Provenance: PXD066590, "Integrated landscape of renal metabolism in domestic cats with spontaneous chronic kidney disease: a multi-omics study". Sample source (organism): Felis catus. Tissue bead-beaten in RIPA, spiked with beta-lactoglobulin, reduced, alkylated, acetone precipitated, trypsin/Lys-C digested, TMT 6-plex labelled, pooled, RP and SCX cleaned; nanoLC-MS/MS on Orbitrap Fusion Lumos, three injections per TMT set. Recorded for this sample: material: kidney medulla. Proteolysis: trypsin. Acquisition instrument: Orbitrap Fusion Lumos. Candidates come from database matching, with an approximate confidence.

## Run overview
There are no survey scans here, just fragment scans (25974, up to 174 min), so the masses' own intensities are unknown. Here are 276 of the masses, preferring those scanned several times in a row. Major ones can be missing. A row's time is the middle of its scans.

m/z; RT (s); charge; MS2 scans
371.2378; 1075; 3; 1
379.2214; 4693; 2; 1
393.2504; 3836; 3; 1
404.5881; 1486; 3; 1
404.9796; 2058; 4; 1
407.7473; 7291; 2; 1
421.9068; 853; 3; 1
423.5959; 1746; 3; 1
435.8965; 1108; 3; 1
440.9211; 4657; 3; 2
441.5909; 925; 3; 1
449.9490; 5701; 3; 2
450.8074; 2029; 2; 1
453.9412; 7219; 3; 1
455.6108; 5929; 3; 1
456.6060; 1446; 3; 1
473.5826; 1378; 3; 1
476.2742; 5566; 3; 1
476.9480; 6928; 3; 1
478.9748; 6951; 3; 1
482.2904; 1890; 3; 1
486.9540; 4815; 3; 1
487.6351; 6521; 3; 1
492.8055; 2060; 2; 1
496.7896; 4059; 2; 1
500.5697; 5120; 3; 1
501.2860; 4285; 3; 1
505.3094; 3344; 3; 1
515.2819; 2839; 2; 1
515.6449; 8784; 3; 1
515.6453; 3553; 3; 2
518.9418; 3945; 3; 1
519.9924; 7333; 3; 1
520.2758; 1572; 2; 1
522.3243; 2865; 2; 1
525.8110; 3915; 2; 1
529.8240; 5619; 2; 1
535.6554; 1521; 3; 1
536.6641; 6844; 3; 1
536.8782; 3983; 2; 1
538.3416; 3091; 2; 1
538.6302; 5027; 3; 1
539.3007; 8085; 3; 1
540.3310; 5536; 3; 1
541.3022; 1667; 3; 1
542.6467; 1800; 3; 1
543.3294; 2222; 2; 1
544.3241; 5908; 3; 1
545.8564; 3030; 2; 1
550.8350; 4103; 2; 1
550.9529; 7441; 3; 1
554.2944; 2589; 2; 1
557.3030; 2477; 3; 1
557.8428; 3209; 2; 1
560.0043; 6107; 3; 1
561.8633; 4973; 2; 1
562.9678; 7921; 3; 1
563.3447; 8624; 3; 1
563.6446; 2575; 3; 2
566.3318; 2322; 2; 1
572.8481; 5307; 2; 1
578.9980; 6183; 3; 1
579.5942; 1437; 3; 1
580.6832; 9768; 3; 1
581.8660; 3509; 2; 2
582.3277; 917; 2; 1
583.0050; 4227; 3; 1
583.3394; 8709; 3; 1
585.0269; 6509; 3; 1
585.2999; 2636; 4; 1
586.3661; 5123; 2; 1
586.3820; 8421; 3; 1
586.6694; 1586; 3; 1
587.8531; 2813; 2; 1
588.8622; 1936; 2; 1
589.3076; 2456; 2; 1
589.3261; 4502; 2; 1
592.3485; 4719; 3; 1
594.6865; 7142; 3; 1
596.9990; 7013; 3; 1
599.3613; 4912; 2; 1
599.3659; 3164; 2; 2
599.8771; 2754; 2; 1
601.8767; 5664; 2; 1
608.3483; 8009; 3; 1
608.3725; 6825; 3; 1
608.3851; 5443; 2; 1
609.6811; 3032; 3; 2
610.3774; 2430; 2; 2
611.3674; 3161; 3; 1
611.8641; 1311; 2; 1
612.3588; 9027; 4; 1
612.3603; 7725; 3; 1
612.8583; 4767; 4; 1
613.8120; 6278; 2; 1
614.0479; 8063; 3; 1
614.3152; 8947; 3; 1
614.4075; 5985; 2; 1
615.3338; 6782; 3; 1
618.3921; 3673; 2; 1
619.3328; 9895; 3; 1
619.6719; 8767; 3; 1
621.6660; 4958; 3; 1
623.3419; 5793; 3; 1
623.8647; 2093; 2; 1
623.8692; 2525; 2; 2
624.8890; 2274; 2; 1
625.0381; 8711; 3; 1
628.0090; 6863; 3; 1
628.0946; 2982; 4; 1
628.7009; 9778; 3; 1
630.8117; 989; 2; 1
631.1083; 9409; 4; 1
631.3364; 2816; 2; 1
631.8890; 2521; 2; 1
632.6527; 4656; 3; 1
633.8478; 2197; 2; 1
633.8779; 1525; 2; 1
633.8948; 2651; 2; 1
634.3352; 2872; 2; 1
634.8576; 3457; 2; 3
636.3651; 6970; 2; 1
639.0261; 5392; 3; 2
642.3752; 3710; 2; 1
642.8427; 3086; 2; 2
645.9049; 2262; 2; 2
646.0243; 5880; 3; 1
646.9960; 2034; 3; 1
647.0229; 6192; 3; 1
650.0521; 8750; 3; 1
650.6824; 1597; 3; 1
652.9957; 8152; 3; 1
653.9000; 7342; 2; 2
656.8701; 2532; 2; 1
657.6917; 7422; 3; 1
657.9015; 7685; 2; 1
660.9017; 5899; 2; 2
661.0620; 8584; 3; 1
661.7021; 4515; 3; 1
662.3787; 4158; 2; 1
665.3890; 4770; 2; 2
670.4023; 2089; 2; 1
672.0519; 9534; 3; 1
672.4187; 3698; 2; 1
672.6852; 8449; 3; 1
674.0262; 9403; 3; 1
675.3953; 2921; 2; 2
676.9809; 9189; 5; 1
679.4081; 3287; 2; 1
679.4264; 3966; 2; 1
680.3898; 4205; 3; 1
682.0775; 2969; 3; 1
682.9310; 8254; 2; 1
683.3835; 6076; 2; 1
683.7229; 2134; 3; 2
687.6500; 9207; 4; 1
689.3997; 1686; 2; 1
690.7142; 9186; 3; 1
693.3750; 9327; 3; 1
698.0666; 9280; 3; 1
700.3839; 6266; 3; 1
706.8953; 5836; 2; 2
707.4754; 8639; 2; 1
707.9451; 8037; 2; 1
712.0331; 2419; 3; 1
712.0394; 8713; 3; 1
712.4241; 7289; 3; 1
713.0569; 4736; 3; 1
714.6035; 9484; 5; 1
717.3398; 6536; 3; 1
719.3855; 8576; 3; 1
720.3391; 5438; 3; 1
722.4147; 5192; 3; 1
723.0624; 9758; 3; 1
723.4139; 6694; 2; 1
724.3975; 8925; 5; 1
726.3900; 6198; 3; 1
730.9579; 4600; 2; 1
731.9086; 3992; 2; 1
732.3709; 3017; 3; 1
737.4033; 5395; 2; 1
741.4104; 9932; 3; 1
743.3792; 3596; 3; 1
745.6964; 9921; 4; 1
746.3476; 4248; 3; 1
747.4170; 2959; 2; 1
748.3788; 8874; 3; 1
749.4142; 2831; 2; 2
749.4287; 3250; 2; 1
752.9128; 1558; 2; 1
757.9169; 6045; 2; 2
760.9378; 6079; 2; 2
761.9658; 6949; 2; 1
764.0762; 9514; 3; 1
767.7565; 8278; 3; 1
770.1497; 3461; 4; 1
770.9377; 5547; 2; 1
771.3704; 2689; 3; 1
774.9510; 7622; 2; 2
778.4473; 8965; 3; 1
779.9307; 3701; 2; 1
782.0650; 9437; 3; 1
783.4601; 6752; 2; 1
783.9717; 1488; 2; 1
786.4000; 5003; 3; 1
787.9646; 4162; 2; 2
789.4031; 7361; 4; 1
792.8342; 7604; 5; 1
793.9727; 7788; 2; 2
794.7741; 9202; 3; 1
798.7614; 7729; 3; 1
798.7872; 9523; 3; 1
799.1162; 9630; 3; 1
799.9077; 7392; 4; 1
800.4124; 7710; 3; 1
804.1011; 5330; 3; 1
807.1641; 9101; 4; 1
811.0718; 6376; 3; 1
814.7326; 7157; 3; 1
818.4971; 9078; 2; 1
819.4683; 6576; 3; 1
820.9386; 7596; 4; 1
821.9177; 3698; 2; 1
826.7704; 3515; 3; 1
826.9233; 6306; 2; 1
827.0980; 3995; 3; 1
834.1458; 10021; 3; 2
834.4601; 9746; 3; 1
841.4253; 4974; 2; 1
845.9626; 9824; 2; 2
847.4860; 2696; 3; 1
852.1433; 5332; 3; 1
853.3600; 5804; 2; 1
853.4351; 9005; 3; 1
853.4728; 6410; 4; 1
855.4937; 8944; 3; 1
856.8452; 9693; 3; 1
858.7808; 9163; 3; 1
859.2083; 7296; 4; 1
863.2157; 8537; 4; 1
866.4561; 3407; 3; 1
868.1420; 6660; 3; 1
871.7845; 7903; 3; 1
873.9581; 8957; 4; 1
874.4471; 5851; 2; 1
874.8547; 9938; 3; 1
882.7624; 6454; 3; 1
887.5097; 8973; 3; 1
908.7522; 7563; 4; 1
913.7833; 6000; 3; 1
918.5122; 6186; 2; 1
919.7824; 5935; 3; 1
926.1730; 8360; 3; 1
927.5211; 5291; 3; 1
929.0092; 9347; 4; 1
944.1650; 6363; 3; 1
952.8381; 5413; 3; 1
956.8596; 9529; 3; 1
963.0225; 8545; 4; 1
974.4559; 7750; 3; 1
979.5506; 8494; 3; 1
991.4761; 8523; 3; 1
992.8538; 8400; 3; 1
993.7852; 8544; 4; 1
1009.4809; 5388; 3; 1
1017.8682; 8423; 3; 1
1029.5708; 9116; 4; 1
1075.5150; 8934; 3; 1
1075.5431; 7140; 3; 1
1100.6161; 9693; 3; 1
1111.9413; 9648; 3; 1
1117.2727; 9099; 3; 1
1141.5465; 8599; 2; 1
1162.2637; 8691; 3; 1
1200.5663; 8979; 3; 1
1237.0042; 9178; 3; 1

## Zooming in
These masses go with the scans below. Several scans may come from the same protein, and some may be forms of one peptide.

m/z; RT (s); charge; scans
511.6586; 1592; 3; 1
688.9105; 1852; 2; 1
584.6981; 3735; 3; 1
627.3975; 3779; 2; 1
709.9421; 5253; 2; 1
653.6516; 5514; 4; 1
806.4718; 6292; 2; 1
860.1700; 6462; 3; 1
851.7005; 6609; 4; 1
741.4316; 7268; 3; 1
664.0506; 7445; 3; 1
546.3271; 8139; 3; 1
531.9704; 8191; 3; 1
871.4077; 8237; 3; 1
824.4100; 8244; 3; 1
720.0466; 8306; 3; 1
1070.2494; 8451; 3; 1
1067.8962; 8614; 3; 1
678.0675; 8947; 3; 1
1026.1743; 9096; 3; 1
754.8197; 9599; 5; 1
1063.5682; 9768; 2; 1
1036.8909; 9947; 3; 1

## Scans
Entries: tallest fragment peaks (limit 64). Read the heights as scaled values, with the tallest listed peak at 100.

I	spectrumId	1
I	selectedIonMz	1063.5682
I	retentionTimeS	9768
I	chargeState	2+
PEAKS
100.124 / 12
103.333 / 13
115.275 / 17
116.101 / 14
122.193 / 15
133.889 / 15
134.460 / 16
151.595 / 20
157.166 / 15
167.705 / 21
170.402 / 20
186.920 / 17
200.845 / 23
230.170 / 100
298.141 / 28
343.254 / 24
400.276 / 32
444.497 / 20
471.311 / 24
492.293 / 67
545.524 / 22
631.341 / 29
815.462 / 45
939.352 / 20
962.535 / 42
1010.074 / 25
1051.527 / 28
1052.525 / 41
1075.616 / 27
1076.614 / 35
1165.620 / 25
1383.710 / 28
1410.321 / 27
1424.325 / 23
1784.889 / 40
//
Sequence: [TMT6plex]-LGAC[Carbamidomethyl]LAFLPEAFDFVAR - high
From: CN hydrolase domain-containing protein (NIT1, A0ABI7YBL3)
Annotated peaks: 492.29 y4; 1051.53 y9; 343.25 b1; 400.28 b2; 471.31 b3; 631.34 b4; 815.46 b6; 962.54 b7; 1075.62 b8; 298.14 int. PEA; 230.17 cleaved tag; 1076.61 b8 iso1

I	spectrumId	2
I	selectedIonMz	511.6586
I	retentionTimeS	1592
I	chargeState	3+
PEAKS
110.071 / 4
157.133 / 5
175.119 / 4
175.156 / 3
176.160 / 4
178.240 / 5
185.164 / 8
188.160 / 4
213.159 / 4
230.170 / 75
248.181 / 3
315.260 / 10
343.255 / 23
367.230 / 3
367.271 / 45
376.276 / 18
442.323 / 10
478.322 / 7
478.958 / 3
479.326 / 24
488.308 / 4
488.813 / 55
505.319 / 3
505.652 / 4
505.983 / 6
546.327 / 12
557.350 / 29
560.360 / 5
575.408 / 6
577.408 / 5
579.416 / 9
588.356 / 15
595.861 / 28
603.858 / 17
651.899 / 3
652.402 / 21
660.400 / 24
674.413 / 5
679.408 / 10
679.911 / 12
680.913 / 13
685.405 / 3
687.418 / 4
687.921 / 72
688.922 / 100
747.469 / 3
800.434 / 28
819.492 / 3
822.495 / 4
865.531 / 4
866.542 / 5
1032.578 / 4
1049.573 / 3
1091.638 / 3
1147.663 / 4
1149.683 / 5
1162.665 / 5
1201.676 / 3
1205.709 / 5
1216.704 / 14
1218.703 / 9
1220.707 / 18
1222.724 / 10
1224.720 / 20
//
Sequence: [TMT6plex]-LVDQDK[TMT6plex]K[TMT6plex] - high
From: Acrosin (CFI, A0ABI7ZBP8)
Annotated peaks: 376.28 y1; 367.27 y2++; 488.81 y4++; 1091.64 y5; 546.33 y5++; 595.86 y6++; 343.26 b1; 442.32 b2; 557.35 b3; 685.41 b4; 800.43 b5; 315.26 a1; 505.65 parent-H2O+++; 505.98 parent-NH3+++; 230.17 cleaved tag

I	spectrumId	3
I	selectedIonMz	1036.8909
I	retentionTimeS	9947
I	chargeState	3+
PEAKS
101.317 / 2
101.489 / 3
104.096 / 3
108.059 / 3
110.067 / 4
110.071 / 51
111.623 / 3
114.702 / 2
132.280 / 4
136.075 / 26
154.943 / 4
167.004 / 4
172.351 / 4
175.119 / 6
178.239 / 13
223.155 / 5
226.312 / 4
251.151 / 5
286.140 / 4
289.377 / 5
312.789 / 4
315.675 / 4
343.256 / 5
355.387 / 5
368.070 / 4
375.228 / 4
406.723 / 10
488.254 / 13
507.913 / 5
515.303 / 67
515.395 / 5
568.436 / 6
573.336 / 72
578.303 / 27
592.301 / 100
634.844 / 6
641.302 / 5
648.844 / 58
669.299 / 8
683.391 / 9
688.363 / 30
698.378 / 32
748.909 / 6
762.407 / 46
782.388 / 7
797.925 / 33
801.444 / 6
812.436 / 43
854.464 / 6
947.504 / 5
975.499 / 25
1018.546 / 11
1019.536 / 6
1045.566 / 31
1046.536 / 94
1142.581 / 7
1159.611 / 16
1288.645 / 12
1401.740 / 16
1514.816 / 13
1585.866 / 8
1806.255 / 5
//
Sequence: [TMT6plex]-LGDPAEYAHLVQAIIENPFIN[Deamidated]GEVIR - high
From: Ketoreductase domain-containing protein (HSD17B10, A0ABI7W894)
Annotated peaks: 175.12 y1; 573.34 y5; 688.36 y6; 801.44 y7; 1045.57 y9; 1159.61 y10; 1288.65 y11; 1401.74 y12; 1514.82 y13; 1585.87 y14; 343.26 b1; 515.30 b3; 683.39 b5; 812.44 b6; 975.50 b7; 1046.54 b8; 592.30 b9++; 648.84 b10++; 698.38 b11++; 762.41 b12++; 797.93 b13++; 854.46 b14++; 1142.58 y10-NH3; 748.91 y13-H2O++; 947.50 a7; 1018.55 a8; 223.16 int. HL-CO; 251.15 int. HL; 286.14 int. IN[Deamidated]G; 669.30 int. PAEYAH; 110.07 imm(H); 136.08 imm(Y)

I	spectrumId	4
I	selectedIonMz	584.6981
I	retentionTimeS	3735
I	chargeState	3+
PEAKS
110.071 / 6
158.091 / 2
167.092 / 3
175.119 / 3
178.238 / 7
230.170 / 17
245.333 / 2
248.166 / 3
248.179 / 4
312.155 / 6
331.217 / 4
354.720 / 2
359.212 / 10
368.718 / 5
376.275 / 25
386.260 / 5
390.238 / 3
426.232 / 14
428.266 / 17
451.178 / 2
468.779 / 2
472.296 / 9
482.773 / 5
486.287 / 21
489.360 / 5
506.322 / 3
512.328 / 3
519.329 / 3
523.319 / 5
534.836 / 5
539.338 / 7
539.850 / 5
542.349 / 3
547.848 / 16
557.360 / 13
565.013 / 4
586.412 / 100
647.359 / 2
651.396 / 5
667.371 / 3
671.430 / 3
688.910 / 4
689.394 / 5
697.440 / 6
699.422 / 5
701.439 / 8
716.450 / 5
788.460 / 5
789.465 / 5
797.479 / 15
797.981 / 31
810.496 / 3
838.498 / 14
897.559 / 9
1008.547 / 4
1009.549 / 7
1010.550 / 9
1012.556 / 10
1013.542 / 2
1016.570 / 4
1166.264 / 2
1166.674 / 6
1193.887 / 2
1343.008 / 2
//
Sequence: [TMT6plex]-EILNRPVDPIK[TMT6plex] - high
From: ATP-dependent RNA helicase SUPV3L1, mitochondrial (SUPV3L1, A0ABI7Y7G0)
Annotated peaks: 376.28 y1; 489.36 y2; 586.41 y3; 701.44 y4; 897.56 y6; 697.44 y10++; 359.21 b1; 472.30 b2; 699.42 b4; 428.27 b5++; 1166.67 b8; 688.91 b10++; 838.50 b5-NH3; 331.22 a1; 671.43 a4; 312.16 int. PVD; 230.17 cleaved tag

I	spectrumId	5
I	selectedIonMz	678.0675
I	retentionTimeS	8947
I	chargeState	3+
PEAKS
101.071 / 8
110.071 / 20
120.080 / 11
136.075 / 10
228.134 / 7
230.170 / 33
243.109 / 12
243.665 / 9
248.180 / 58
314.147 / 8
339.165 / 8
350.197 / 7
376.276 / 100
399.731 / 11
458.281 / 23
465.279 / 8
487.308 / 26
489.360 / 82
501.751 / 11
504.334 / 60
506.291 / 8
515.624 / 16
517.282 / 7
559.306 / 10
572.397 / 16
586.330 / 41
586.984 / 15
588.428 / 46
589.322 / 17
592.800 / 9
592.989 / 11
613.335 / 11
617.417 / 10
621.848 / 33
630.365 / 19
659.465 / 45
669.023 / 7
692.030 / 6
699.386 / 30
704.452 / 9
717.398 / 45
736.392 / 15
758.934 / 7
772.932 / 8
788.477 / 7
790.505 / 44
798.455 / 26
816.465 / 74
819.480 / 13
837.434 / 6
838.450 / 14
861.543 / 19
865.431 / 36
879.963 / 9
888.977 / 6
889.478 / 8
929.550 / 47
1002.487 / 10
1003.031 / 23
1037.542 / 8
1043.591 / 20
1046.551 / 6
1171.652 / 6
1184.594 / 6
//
Sequence: [TMT6plex]-TEGLSVLNQAMAVIK[TMT6plex] - high
From: Eukaryotic translation initiation factor 2 subunit 1 (EIF2S1, A0ABI8AB23)
Annotated peaks: 376.28 y1; 489.36 y2; 588.43 y3; 659.47 y4; 790.51 y5; 861.54 y6; 517.28 b3; 630.37 b4; 717.40 b5; 816.47 b6; 929.55 b7; 1043.59 b8; 1171.65 b9; 699.39 b5-H2O; 798.46 b6-H2O; 788.48 a6; 228.13 int. LN; 243.11 int. NQ; 314.15 int. NQA; 101.07 imm(Q); 230.17 cleaved tag

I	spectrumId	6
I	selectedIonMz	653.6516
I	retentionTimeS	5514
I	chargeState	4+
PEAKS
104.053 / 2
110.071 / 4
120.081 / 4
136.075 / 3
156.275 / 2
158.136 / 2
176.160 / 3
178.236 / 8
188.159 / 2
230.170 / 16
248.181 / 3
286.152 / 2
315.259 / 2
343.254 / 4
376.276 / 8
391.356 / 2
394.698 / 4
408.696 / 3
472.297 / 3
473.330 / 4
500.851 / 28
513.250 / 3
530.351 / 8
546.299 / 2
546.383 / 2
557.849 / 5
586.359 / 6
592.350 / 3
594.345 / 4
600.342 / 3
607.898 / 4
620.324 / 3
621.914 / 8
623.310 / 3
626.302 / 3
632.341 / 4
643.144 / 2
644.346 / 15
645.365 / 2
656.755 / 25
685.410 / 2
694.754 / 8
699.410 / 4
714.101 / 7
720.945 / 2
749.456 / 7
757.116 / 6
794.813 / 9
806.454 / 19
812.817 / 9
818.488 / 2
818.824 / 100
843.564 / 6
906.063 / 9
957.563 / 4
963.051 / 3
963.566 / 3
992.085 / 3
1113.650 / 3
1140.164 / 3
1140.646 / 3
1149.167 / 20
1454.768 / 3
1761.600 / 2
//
Sequence: [TMT6plex]-LEGDLK[TMT6plex]GPEVDLK[TMT6plex]GPK[TMT6plex] - high
From: PDZ domain-containing protein (AHNAK, A0ABI8ARC1)
Annotated peaks: 376.28 y1; 473.33 y2; 530.35 y3; 500.85 y5++; 607.90 y7++; 720.95 y9++; 749.46 y10++; 656.76 y12+++; 714.10 y14+++; 757.12 y15+++; 343.25 b1; 472.30 b2; 644.35 b4; 557.85 b6++; 586.36 b7++; 699.41 b9++; 806.45 b11++; 694.75 b13+++; 315.26 a1; 230.17 cleaved tag

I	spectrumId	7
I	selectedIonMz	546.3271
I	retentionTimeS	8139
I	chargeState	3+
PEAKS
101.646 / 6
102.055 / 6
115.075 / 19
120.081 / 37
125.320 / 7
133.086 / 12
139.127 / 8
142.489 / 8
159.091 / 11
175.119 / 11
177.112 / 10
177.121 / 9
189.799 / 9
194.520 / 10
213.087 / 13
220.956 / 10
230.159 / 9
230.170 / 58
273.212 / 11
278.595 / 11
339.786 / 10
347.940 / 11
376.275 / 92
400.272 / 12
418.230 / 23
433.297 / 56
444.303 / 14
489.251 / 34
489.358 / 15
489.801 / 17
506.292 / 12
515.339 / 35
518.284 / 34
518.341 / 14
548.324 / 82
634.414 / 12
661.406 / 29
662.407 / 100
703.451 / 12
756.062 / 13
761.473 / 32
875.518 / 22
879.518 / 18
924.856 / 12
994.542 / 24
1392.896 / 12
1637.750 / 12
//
Sequence: no peptide assigned

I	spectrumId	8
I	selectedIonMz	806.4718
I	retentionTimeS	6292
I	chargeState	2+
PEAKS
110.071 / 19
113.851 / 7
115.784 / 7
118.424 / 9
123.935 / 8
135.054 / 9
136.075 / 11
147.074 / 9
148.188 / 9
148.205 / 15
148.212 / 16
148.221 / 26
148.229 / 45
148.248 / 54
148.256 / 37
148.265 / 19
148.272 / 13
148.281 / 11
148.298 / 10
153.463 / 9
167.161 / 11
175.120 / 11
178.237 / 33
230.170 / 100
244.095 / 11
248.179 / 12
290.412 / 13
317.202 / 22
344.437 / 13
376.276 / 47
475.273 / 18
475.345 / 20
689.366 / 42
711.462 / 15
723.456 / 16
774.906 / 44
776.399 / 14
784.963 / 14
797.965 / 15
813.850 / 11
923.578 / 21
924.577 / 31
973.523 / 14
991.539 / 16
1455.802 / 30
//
Sequence: [TMT6plex]-SASVDSLTFVK[TMT6plex] - high
From: Choline/carnitine acyltransferase domain-containing protein (CRAT, A0ABI7XV32)
Annotated peaks: 376.28 y1; 475.35 y2; 723.46 y4; 923.58 y6; 317.20 b1; 475.27 b3; 689.37 b5; 776.40 b6; 797.97 parent-NH3++; 230.17 cleaved tag

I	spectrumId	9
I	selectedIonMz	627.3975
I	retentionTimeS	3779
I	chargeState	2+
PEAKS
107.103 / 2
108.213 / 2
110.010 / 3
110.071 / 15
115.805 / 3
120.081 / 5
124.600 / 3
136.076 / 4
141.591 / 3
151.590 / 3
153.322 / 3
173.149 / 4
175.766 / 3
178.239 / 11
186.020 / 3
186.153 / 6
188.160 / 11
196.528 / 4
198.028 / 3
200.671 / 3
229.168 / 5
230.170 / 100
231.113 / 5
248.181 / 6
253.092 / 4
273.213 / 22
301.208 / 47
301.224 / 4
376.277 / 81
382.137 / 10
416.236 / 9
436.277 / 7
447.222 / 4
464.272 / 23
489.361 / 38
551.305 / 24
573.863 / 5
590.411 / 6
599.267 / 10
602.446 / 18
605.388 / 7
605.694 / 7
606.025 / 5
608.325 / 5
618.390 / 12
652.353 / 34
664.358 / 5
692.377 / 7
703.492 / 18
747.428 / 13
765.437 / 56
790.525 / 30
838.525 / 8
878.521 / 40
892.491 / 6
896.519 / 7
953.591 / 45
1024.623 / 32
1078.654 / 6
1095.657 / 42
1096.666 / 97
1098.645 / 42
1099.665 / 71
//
Sequence: [TMT6plex]-AYSTLIK[TMT6plex] - high
From: Choline/carnitine acyltransferase domain-containing protein (CRAT, A0ABI7XV32)
Annotated peaks: 376.28 y1; 489.36 y2; 602.45 y3; 703.49 y4; 790.53 y5; 953.59 y6; 301.21 b1; 464.27 b2; 551.31 b3; 652.35 b4; 765.44 b5; 878.52 b6; 747.43 b5-H2O; 273.21 a1; 436.28 a2; 618.39 parent-H2O++; 136.08 imm(Y); 230.17 cleaved tag

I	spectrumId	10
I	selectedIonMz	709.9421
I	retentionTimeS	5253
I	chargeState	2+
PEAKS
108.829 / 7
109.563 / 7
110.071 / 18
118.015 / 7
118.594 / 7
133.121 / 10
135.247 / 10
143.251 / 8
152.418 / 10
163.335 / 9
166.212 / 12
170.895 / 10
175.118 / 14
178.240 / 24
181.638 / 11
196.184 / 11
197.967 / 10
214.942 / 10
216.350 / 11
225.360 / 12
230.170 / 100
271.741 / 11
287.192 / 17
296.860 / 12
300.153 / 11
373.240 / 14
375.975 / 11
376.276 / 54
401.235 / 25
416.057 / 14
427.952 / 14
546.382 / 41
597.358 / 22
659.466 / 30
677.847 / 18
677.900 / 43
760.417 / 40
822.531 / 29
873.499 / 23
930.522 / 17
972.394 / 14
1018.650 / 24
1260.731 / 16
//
Sequence: [TMT6plex]-GNPVYLGIK[TMT6plex] - high
From: Interleukin-1 (IL36G, A0ABI7W4F0)
Annotated peaks: 376.28 y1; 546.38 y3; 659.47 y4; 822.53 y5; 1018.65 y7; 287.19 b1; 401.24 b2; 597.36 b4; 760.42 b5; 873.50 b6; 930.52 b7; 373.24 a2; 230.17 cleaved tag

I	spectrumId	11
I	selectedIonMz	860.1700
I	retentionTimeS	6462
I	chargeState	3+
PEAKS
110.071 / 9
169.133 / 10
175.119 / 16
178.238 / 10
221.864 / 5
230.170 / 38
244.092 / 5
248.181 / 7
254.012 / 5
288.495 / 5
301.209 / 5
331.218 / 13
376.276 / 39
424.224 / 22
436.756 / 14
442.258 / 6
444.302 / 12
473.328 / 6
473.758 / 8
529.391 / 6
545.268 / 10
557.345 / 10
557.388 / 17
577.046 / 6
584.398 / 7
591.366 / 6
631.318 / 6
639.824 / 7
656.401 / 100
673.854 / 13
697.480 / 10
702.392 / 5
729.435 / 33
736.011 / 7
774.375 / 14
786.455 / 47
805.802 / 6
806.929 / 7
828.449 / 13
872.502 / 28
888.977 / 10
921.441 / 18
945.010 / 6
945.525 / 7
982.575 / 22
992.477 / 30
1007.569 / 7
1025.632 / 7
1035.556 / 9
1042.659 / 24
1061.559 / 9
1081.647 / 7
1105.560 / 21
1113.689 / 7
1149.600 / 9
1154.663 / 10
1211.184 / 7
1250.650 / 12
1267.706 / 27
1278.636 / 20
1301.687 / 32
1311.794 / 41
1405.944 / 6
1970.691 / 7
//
Sequence: [TMT6plex]-TLLGDGPVVADPTAPNVK[TMT6plex]VTR - high
From: Rho GDP dissociation inhibitor beta (ARHGDIB, A0ABI7ZW65)
Annotated peaks: 175.12 y1; 1042.66 y7; 1113.69 y8; 557.35 y8++; 1311.79 y10; 656.40 y10++; 331.22 b1; 444.30 b2; 557.39 b3; 729.44 b5; 786.46 b6; 982.58 b8; 1081.65 b9; 1267.71 b11; 1025.63 y7-NH3; 529.39 a3; 230.17 cleaved tag
Another precursor seems to contribute: [TMT6plex]-HTPSLTVANEPVLAFTQGSPER [z=3] - 545.27 y5; 774.38 y7; 921.44 y8; 992.48 y9; 1105.56 y10; 1301.69 y12

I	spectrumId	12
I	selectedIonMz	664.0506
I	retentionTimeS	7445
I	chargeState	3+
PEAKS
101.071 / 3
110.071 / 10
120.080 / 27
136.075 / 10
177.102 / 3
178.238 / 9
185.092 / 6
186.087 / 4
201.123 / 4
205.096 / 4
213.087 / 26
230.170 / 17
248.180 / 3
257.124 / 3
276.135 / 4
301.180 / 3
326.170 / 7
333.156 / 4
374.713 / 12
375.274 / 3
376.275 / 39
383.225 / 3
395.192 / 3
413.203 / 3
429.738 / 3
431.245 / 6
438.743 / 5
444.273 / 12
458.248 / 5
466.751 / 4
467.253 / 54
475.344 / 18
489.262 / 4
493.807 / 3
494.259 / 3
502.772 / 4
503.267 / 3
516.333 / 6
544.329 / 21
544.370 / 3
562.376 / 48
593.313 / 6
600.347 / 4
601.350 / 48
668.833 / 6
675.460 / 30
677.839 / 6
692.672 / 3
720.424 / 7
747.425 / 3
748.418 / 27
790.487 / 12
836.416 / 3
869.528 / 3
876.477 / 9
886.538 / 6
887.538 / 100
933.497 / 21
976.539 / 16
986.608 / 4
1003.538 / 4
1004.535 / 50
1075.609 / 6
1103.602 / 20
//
Sequence: [TMT6plex]-GSGIGFQGAVPDISVK[TMT6plex] - high
From: PDZ domain-containing protein (AHNAK, A0ABI8ARC1)
Annotated peaks: 376.28 y1; 475.34 y2; 562.38 y3; 675.46 y4; 790.49 y5; 887.54 y6; 444.27 y6++; 986.61 y7; 493.81 y7++; 431.25 b3; 544.33 b4; 601.35 b5; 748.42 b6; 876.48 b7; 933.50 b8; 1004.54 b9; 1103.60 b10; 544.37 y3-H2O; 869.53 y6-H2O; 516.33 a4; 720.42 a6; 976.54 a9; 1075.61 a10; 177.10 int. GF-CO; 185.09 int. PD-CO; 186.09 int. QG; 201.12 int. IS; 205.10 int. GF; 213.09 int. PD; 257.12 int. QGA; 276.14 int. FQ; 326.17 int. PDI; 333.16 int. GFQ; 413.20 int. PDIS; 101.07 imm(Q); 120.08 imm(F); 230.17 cleaved tag

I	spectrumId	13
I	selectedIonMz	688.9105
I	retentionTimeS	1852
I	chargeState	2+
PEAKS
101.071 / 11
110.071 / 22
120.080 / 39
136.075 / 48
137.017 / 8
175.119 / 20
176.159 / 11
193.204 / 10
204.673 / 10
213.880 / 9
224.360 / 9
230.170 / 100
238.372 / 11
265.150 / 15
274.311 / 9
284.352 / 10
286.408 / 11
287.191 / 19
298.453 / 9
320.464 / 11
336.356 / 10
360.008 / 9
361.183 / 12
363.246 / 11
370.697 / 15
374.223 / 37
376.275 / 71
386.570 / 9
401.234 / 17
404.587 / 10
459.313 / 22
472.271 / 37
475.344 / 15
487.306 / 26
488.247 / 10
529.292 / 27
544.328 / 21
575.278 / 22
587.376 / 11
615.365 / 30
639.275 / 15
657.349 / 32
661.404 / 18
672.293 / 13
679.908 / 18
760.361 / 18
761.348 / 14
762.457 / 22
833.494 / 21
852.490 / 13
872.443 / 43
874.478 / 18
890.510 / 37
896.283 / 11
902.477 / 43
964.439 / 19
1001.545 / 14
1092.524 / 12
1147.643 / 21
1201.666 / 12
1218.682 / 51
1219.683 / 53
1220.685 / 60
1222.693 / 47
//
Sequence: [TMT6plex]-GSLGATGEVK[TMT6plex] - high
From: PDZ domain-containing protein (AHNAK, A0ABI8ARC1)
Annotated peaks: 376.28 y1; 475.34 y2; 661.40 y4; 762.46 y5; 833.49 y6; 890.51 y7; 287.19 b1; 374.22 b2; 487.31 b3; 544.33 b4; 615.37 b5; 902.48 b8; 1001.55 b9; 459.31 a3; 874.48 a8; 679.91 parent-H2O++; 230.17 cleaved tag

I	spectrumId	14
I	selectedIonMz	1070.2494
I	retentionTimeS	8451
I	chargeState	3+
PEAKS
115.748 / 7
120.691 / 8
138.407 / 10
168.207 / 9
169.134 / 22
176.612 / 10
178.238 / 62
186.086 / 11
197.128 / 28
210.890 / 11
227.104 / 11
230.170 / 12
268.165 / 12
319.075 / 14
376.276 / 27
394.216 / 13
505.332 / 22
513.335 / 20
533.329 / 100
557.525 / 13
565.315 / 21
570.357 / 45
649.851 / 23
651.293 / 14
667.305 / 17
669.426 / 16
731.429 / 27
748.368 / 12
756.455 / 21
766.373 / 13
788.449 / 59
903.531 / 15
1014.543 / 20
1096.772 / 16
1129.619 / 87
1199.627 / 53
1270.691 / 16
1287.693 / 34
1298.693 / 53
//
Sequence: [TMT6plex]-FGVPTGPEGQVPVAGLSVSAPEFSVGHK[TMT6plex] - high
From: PDZ domain-containing protein (AHNAK, A0ABI8ARC1)
Annotated peaks: 376.28 y1; 513.34 y2; 570.36 y3; 669.43 y4; 756.46 y5; 903.53 y6; 1129.62 y8; 565.32 y8++; 1287.69 y10; 533.33 b3; 731.43 b5; 788.45 b6; 1014.54 b8; 1199.63 b10; 1298.69 b11; 505.33 a3; 169.13 int. VP-CO; 186.09 int. GQ; 197.13 int. VP; 227.10 int. PE; 268.17 int. PVA; 230.17 cleaved tag

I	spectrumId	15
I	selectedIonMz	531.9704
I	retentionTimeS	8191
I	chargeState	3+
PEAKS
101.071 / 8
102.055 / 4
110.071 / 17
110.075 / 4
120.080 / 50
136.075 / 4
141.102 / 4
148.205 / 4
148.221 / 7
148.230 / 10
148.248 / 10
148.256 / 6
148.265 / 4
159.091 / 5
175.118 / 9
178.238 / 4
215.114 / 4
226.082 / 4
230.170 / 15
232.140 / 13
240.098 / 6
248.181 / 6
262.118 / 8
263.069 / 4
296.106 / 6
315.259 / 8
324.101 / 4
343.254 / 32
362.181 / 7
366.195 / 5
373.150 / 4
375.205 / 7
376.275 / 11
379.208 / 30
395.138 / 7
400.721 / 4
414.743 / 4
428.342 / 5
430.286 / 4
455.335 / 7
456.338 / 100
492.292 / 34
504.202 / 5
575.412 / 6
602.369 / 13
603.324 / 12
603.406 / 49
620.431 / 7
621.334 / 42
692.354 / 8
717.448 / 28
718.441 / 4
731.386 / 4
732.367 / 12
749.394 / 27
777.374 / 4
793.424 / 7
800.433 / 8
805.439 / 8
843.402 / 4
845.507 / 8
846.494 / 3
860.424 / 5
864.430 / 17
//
Sequence: no peptide assigned

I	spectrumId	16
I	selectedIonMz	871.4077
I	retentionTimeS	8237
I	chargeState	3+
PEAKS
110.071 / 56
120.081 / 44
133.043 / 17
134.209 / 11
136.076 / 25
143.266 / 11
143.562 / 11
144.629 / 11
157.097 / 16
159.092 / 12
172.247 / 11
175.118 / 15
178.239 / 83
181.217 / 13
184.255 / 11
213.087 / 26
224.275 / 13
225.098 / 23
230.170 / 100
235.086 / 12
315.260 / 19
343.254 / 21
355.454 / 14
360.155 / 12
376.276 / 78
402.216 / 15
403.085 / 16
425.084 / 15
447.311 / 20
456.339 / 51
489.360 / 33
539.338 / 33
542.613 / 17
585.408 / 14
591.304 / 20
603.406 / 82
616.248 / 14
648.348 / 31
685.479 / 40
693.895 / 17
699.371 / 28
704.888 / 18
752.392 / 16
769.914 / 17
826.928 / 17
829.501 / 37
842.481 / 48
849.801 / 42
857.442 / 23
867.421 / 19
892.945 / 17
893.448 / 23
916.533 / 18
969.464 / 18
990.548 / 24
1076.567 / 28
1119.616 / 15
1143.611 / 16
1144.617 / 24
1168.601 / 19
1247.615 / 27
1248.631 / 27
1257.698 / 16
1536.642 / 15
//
Sequence: [TMT6plex]-ILFPESC[Carbamidomethyl]PDFC[Carbamidomethyl]C[Carbamidomethyl]GTC[Carbamidomethyl]YK[TMT6plex] - high
From: Protein shisa-5 (SHISA5, A0ABI8ALY5)
Annotated peaks: 376.28 y1; 539.34 y2; 699.37 y3; 857.44 y5; 1536.64 y10; 343.25 b1; 456.34 b2; 603.41 b3; 829.50 b5; 916.53 b6; 1076.57 b7; 315.26 a1; 360.16 int. PDF; 120.08 imm(F); 133.04 imm(C(cam)); 136.08 imm(Y); 230.17 cleaved tag

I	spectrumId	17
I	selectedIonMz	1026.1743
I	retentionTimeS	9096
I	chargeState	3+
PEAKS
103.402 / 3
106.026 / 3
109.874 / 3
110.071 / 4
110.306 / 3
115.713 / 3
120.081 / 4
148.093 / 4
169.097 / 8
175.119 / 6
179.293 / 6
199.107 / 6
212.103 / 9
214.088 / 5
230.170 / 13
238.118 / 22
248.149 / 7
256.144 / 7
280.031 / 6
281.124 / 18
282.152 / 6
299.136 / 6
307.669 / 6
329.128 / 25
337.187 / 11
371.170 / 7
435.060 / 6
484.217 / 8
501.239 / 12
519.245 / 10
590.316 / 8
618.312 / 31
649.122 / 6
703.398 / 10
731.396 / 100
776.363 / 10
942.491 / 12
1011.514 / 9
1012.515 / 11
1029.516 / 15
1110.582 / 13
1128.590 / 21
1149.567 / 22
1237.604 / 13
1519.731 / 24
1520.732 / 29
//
Sequence: [TMT6plex]-EC[Carbamidomethyl]VLPNSVPAC[Carbamidomethyl]VPWSPYLFQPNDR selected as M+2 - fairly high
From: Acrosin (CFI, A0ABI7ZBP8)
Annotated peaks: 175.12 y1; 501.24 y4; 776.36 y6; 1149.57 y9; 1519.73 y12; 519.25 b2; 618.31 b3; 731.40 b4; 942.49 b6; 1029.52 b7; 1128.59 b8; 484.22 y4-NH3; 1011.51 b7-H2O; 1110.58 b8-H2O; 590.32 a3; 703.40 a4; 169.10 int. PA; 212.10 int. PN; 281.12 int. PNS-H2O; 299.14 int. PNS; 329.13 int. PAC[Carbamidomethyl]; 371.17 int. PWS; 120.08 imm(F); 230.17 cleaved tag; 1012.52 b7-H2O iso1; 1520.73 y12 iso1

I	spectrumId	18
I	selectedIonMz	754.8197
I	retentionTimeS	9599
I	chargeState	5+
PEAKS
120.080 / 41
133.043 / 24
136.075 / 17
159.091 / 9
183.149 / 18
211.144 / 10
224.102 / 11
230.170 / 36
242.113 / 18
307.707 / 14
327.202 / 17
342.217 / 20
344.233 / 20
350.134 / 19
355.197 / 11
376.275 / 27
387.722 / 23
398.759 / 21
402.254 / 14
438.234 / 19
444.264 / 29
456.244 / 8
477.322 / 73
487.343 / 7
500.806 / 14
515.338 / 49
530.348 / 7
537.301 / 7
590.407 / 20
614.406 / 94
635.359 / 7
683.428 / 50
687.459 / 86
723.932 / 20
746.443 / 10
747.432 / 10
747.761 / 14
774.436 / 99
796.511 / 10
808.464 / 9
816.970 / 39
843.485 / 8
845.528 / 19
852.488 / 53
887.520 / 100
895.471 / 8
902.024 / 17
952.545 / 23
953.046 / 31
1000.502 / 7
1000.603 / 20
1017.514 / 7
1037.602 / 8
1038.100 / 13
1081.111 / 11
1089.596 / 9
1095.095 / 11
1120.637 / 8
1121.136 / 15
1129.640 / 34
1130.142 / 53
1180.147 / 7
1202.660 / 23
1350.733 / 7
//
Sequence: [TMT6plex]-ATLVC[Carbamidomethyl]LISDFYPSGLTVAWK[TMT6plex]EDGTPITK[TMT6plex] - high
From: Ig lambda variable (A0A291NHA2)
Annotated peaks: 376.28 y1; 477.32 y2; 590.41 y3; 687.46 y4; 344.23 y4++; 845.53 y6; 1089.60 y8; 723.93 y9++; 816.97 y10++; 852.49 y11++; 902.02 y12++; 952.55 y13++; 1037.60 y15++; 1081.11 y16++; 1129.64 y17++; 402.25 b2; 515.34 b3; 614.41 b4; 774.44 b5; 887.52 b6; 1000.60 b7; 1202.66 b9; 808.46 y10-NH3++; 843.49 y11-H2O++; 1120.64 y17-H2O++; 1121.14 y17-NH3++; 487.34 a3; 746.44 a5; 183.15 int. PI-CO; 211.14 int. PI; 224.10 int. PSG-H2O; 242.11 int. PSG; 350.13 int. SDF; 355.20 int. PSGL; 456.24 int. PSGLT; 120.08 imm(F); 133.04 imm(C(cam)); 136.08 imm(Y); 159.09 imm(W); 230.17 cleaved tag; 953.05 y13++ iso1; 1038.10 y15++ iso1; 1130.14 y17++ iso1

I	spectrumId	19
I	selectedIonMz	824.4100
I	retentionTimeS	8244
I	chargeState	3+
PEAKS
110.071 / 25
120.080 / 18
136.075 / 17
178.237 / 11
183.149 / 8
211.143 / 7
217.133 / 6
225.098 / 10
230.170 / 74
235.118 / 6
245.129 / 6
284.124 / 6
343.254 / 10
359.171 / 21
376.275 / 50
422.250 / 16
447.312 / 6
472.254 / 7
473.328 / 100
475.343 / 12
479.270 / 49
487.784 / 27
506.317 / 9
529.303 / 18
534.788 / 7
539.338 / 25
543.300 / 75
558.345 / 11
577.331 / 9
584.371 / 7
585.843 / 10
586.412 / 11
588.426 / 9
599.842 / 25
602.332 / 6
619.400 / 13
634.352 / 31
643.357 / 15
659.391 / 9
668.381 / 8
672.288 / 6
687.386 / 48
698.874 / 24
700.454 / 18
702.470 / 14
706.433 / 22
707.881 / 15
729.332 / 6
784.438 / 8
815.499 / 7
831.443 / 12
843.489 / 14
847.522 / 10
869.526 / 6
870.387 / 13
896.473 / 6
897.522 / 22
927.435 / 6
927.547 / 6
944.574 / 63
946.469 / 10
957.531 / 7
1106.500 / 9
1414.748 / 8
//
Sequence: [TMT6plex]-GISAEPLFTGYC[Carbamidomethyl]DYEYK[TMT6plex] - high
From: Beta-hexosaminidase subunit beta (HEXB, P49614)
Annotated peaks: 376.28 y1; 539.34 y2; 668.38 y3; 831.44 y4; 946.47 y5; 1106.50 y6; 558.35 b4; 687.39 b5; 784.44 b6; 897.52 b7; 659.39 a5; 869.53 a7; 120.08 imm(F); 136.08 imm(Y); 230.17 cleaved tag
Another precursor seems to contribute: [TMT6plex]-LYLSHNQLSEIPFNLPK[TMT6plex] [z=3] - 473.33 y2; 506.32 b2; 586.41 y3; 619.40 b3; 700.45 y4; 706.43 b4; 843.49 b5; 847.52 y5; 944.57 y6; 957.53 b6; 1414.75 b10

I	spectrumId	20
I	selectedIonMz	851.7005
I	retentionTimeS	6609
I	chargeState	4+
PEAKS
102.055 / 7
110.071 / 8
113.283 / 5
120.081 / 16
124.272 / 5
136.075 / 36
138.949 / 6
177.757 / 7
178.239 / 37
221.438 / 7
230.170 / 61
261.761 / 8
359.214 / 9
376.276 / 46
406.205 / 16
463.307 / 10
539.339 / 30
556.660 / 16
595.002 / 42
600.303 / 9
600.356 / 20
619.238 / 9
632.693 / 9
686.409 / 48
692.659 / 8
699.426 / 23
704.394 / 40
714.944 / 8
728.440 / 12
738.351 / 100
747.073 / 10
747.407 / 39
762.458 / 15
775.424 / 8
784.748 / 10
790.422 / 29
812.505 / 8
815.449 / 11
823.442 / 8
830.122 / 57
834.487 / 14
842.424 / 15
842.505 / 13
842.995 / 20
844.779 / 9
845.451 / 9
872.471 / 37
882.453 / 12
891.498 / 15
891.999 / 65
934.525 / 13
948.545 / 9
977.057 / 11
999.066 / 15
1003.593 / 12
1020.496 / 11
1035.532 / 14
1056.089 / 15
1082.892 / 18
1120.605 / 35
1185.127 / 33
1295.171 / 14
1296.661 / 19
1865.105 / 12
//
Sequence: [TMT6plex]-TK[TMT6plex]PIWTRNPDDITNEEYGEFYK[TMT6plex] - high
From: Heat shock protein 90 alpha family class A member 1 (HSP90AA1, A0ABI7XXT9)
Annotated peaks: 376.28 y1; 539.34 y2; 686.41 y3; 815.45 y4; 872.47 y5; 1035.53 y6; 728.44 b8++; 834.49 b10++; 556.66 b10+++; 892.00 b11++; 595.00 b11+++; 948.55 b12++; 632.69 b12+++; 999.07 b13++; 1056.09 b14++; 704.39 b14+++; 1120.61 b15++; 747.41 b15+++; 1185.13 b16++; 790.42 b16+++; 844.78 b17+++; 1295.17 b18++; 102.06 imm(E); 120.08 imm(F); 136.08 imm(Y); 230.17 cleaved tag

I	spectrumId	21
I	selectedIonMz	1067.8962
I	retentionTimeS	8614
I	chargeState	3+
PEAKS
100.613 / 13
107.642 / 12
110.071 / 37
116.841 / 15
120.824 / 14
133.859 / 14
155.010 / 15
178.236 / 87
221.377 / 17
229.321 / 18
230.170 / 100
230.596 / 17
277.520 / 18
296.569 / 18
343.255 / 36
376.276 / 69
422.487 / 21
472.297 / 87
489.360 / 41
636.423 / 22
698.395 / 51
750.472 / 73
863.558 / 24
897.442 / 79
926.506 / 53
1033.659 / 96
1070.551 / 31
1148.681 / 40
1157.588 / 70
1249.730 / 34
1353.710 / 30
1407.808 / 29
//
Sequence: no reliable match

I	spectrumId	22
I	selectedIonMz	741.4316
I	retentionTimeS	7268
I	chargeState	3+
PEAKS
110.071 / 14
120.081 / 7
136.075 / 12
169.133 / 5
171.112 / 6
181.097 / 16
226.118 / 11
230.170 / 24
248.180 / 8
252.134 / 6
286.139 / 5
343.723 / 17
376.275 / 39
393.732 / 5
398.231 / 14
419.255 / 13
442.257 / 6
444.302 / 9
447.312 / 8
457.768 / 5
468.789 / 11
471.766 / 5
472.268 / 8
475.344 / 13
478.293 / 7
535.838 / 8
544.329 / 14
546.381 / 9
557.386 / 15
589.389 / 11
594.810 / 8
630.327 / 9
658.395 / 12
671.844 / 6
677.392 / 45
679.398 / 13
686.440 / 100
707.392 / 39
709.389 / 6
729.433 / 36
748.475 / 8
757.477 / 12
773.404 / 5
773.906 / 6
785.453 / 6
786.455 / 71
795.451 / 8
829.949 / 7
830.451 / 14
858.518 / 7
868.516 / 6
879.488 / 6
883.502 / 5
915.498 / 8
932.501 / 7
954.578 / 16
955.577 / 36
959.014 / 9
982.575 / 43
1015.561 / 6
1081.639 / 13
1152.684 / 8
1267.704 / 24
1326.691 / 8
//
Against scan 11, the neutral mass is about 356.22 Da lighter. The peaks in common include that scan's b2, b3, b5, b6, b8, b9 and b11. Moved by the same mass, divided by the ion's charge: scan 11's y7 to 686.44 (y4 here), y8 to 757.48 (y5 here), y10 to 955.58 (y7 here), y10++ to 478.29 (y7++ here).
Sequence: [TMT6plex]-TLLGDGPVVADPTAPNVK[TMT6plex] - high
From: Rho GDP dissociation inhibitor beta (ARHGDIB, A0ABI7ZW65)
Annotated peaks: 376.28 y1; 475.34 y2; 589.39 y3; 686.44 y4; 343.72 y4++; 757.48 y5; 858.52 y6; 955.58 y7; 478.29 y7++; 444.30 b2; 557.39 b3; 729.43 b5; 786.46 b6; 883.50 b7; 982.58 b8; 1081.64 b9; 1152.68 b10; 1267.70 b11; 954.58 a8; 171.11 int. LG; 286.14 int. LGD; 230.17 cleaved tag

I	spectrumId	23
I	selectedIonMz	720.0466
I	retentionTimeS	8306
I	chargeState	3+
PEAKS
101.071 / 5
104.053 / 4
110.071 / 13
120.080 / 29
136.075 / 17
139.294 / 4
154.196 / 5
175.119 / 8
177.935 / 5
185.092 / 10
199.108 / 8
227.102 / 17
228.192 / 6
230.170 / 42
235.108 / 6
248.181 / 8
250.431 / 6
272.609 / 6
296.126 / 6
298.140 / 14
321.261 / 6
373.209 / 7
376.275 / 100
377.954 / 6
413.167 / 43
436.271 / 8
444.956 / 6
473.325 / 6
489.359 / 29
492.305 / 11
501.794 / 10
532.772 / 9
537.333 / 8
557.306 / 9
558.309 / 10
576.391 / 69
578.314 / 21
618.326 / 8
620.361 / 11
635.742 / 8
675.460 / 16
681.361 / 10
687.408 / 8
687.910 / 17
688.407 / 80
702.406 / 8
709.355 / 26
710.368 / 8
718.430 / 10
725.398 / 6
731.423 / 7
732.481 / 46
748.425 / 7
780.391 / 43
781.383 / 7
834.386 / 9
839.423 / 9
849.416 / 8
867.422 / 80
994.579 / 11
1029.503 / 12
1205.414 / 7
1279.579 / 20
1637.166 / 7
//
Sequence: [TMT6plex]-SFNMASPEADFGVSLK[TMT6plex] - high
From: PDZ domain-containing protein (AHNAK, A0ABI8ARC1)
Annotated peaks: 376.28 y1; 489.36 y2; 576.39 y3; 675.46 y4; 732.48 y5; 994.58 y7; 725.40 y12++; 578.31 b3; 709.36 b4; 780.39 b5; 867.42 b6; 1279.58 b10; 681.36 y11-NH3++; 839.42 y14-NH3++; 849.42 b6-H2O; 436.27 a2; 185.09 int. SP; 199.11 int. PE-CO; 227.10 int. PE; 298.14 int. PEA; 413.17 int. PEAD; 104.05 imm(M); 120.08 imm(F); 230.17 cleaved tag

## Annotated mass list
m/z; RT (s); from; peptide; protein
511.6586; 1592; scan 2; [TMT6plex]-LVDQDK[TMT6plex]K[TMT6plex]; CFI
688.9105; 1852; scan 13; [TMT6plex]-GSLGATGEVK[TMT6plex]; AHNAK
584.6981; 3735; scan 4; [TMT6plex]-EILNRPVDPIK[TMT6plex]; SUPV3L1
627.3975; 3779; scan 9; [TMT6plex]-AYSTLIK[TMT6plex]; CRAT
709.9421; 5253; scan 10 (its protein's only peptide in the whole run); [TMT6plex]-GNPVYLGIK[TMT6plex]; IL36G (rests on one peptide)
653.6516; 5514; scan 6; [TMT6plex]-LEGDLK[TMT6plex]GPEVDLK[TMT6plex]GPK[TMT6plex]; AHNAK
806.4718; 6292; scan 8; [TMT6plex]-SASVDSLTFVK[TMT6plex]; CRAT
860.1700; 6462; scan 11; [TMT6plex]-TLLGDGPVVADPTAPNVK[TMT6plex]VTR; ARHGDIB
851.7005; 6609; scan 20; [TMT6plex]-TK[TMT6plex]PIWTRNPDDITNEEYGEFYK[TMT6plex]; HSP90AA1
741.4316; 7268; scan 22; [TMT6plex]-TLLGDGPVVADPTAPNVK[TMT6plex]; ARHGDIB
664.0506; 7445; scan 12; [TMT6plex]-GSGIGFQGAVPDISVK[TMT6plex]; AHNAK
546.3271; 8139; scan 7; unassigned; -
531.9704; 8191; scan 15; unassigned; -
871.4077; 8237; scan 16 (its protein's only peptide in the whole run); [TMT6plex]-ILFPESC[Carbamidomethyl]PDFC[Carbamidomethyl]C[Carbamidomethyl]GTC[Carbamidomethyl]YK[TMT6plex]; SHISA5 (rests on one peptide)
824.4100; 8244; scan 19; [TMT6plex]-GISAEPLFTGYC[Carbamidomethyl]DYEYK[TMT6plex]; HEXB
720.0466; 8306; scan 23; [TMT6plex]-SFNMASPEADFGVSLK[TMT6plex]; AHNAK
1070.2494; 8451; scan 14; [TMT6plex]-FGVPTGPEGQVPVAGLSVSAPEFSVGHK[TMT6plex]; AHNAK
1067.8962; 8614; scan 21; unassigned; -
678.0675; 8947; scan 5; [TMT6plex]-TEGLSVLNQAMAVIK[TMT6plex]; EIF2S1
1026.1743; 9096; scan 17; [TMT6plex]-EC[Carbamidomethyl]VLPNSVPAC[Carbamidomethyl]VPWSPYLFQPNDR selected as M+2; CFI
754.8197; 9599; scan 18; [TMT6plex]-ATLVC[Carbamidomethyl]LISDFYPSGLTVAWK[TMT6plex]EDGTPITK[TMT6plex]; Ig lambda variable (A0A291NHA2)
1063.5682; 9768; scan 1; [TMT6plex]-LGAC[Carbamidomethyl]LAFLPEAFDFVAR; NIT1
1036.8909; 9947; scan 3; [TMT6plex]-LGDPAEYAHLVQAIIENPFIN[Deamidated]GEVIR; HSD17B10

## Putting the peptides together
- Scans 2 and 17: 2 peptides of Acrosin (CFI, A0ABI7ZBP8). These scans cover residues 148-154 and 523-546 of its 663 residues.
- Scans 6, 12, 13, 14 and 23: 5 peptides of PDZ domain-containing protein (AHNAK, A0ABI8ARC1). These scans cover residues 316-343, 2719-2734, 5333-5342, 5399-5414 and 5417-5432 of its 5751 residues.
- Scans 8 and 9: 2 peptides of Choline/carnitine acyltransferase domain-containing protein (CRAT, A0ABI7XV32). These scans cover residues 262-268 and 470-480 of its 626 residues.
- Scans 11 and 22: 2 peptides of Rho GDP dissociation inhibitor beta (ARHGDIB, A0ABI7ZW65). These scans cover residues 89-109 of its 239 residues.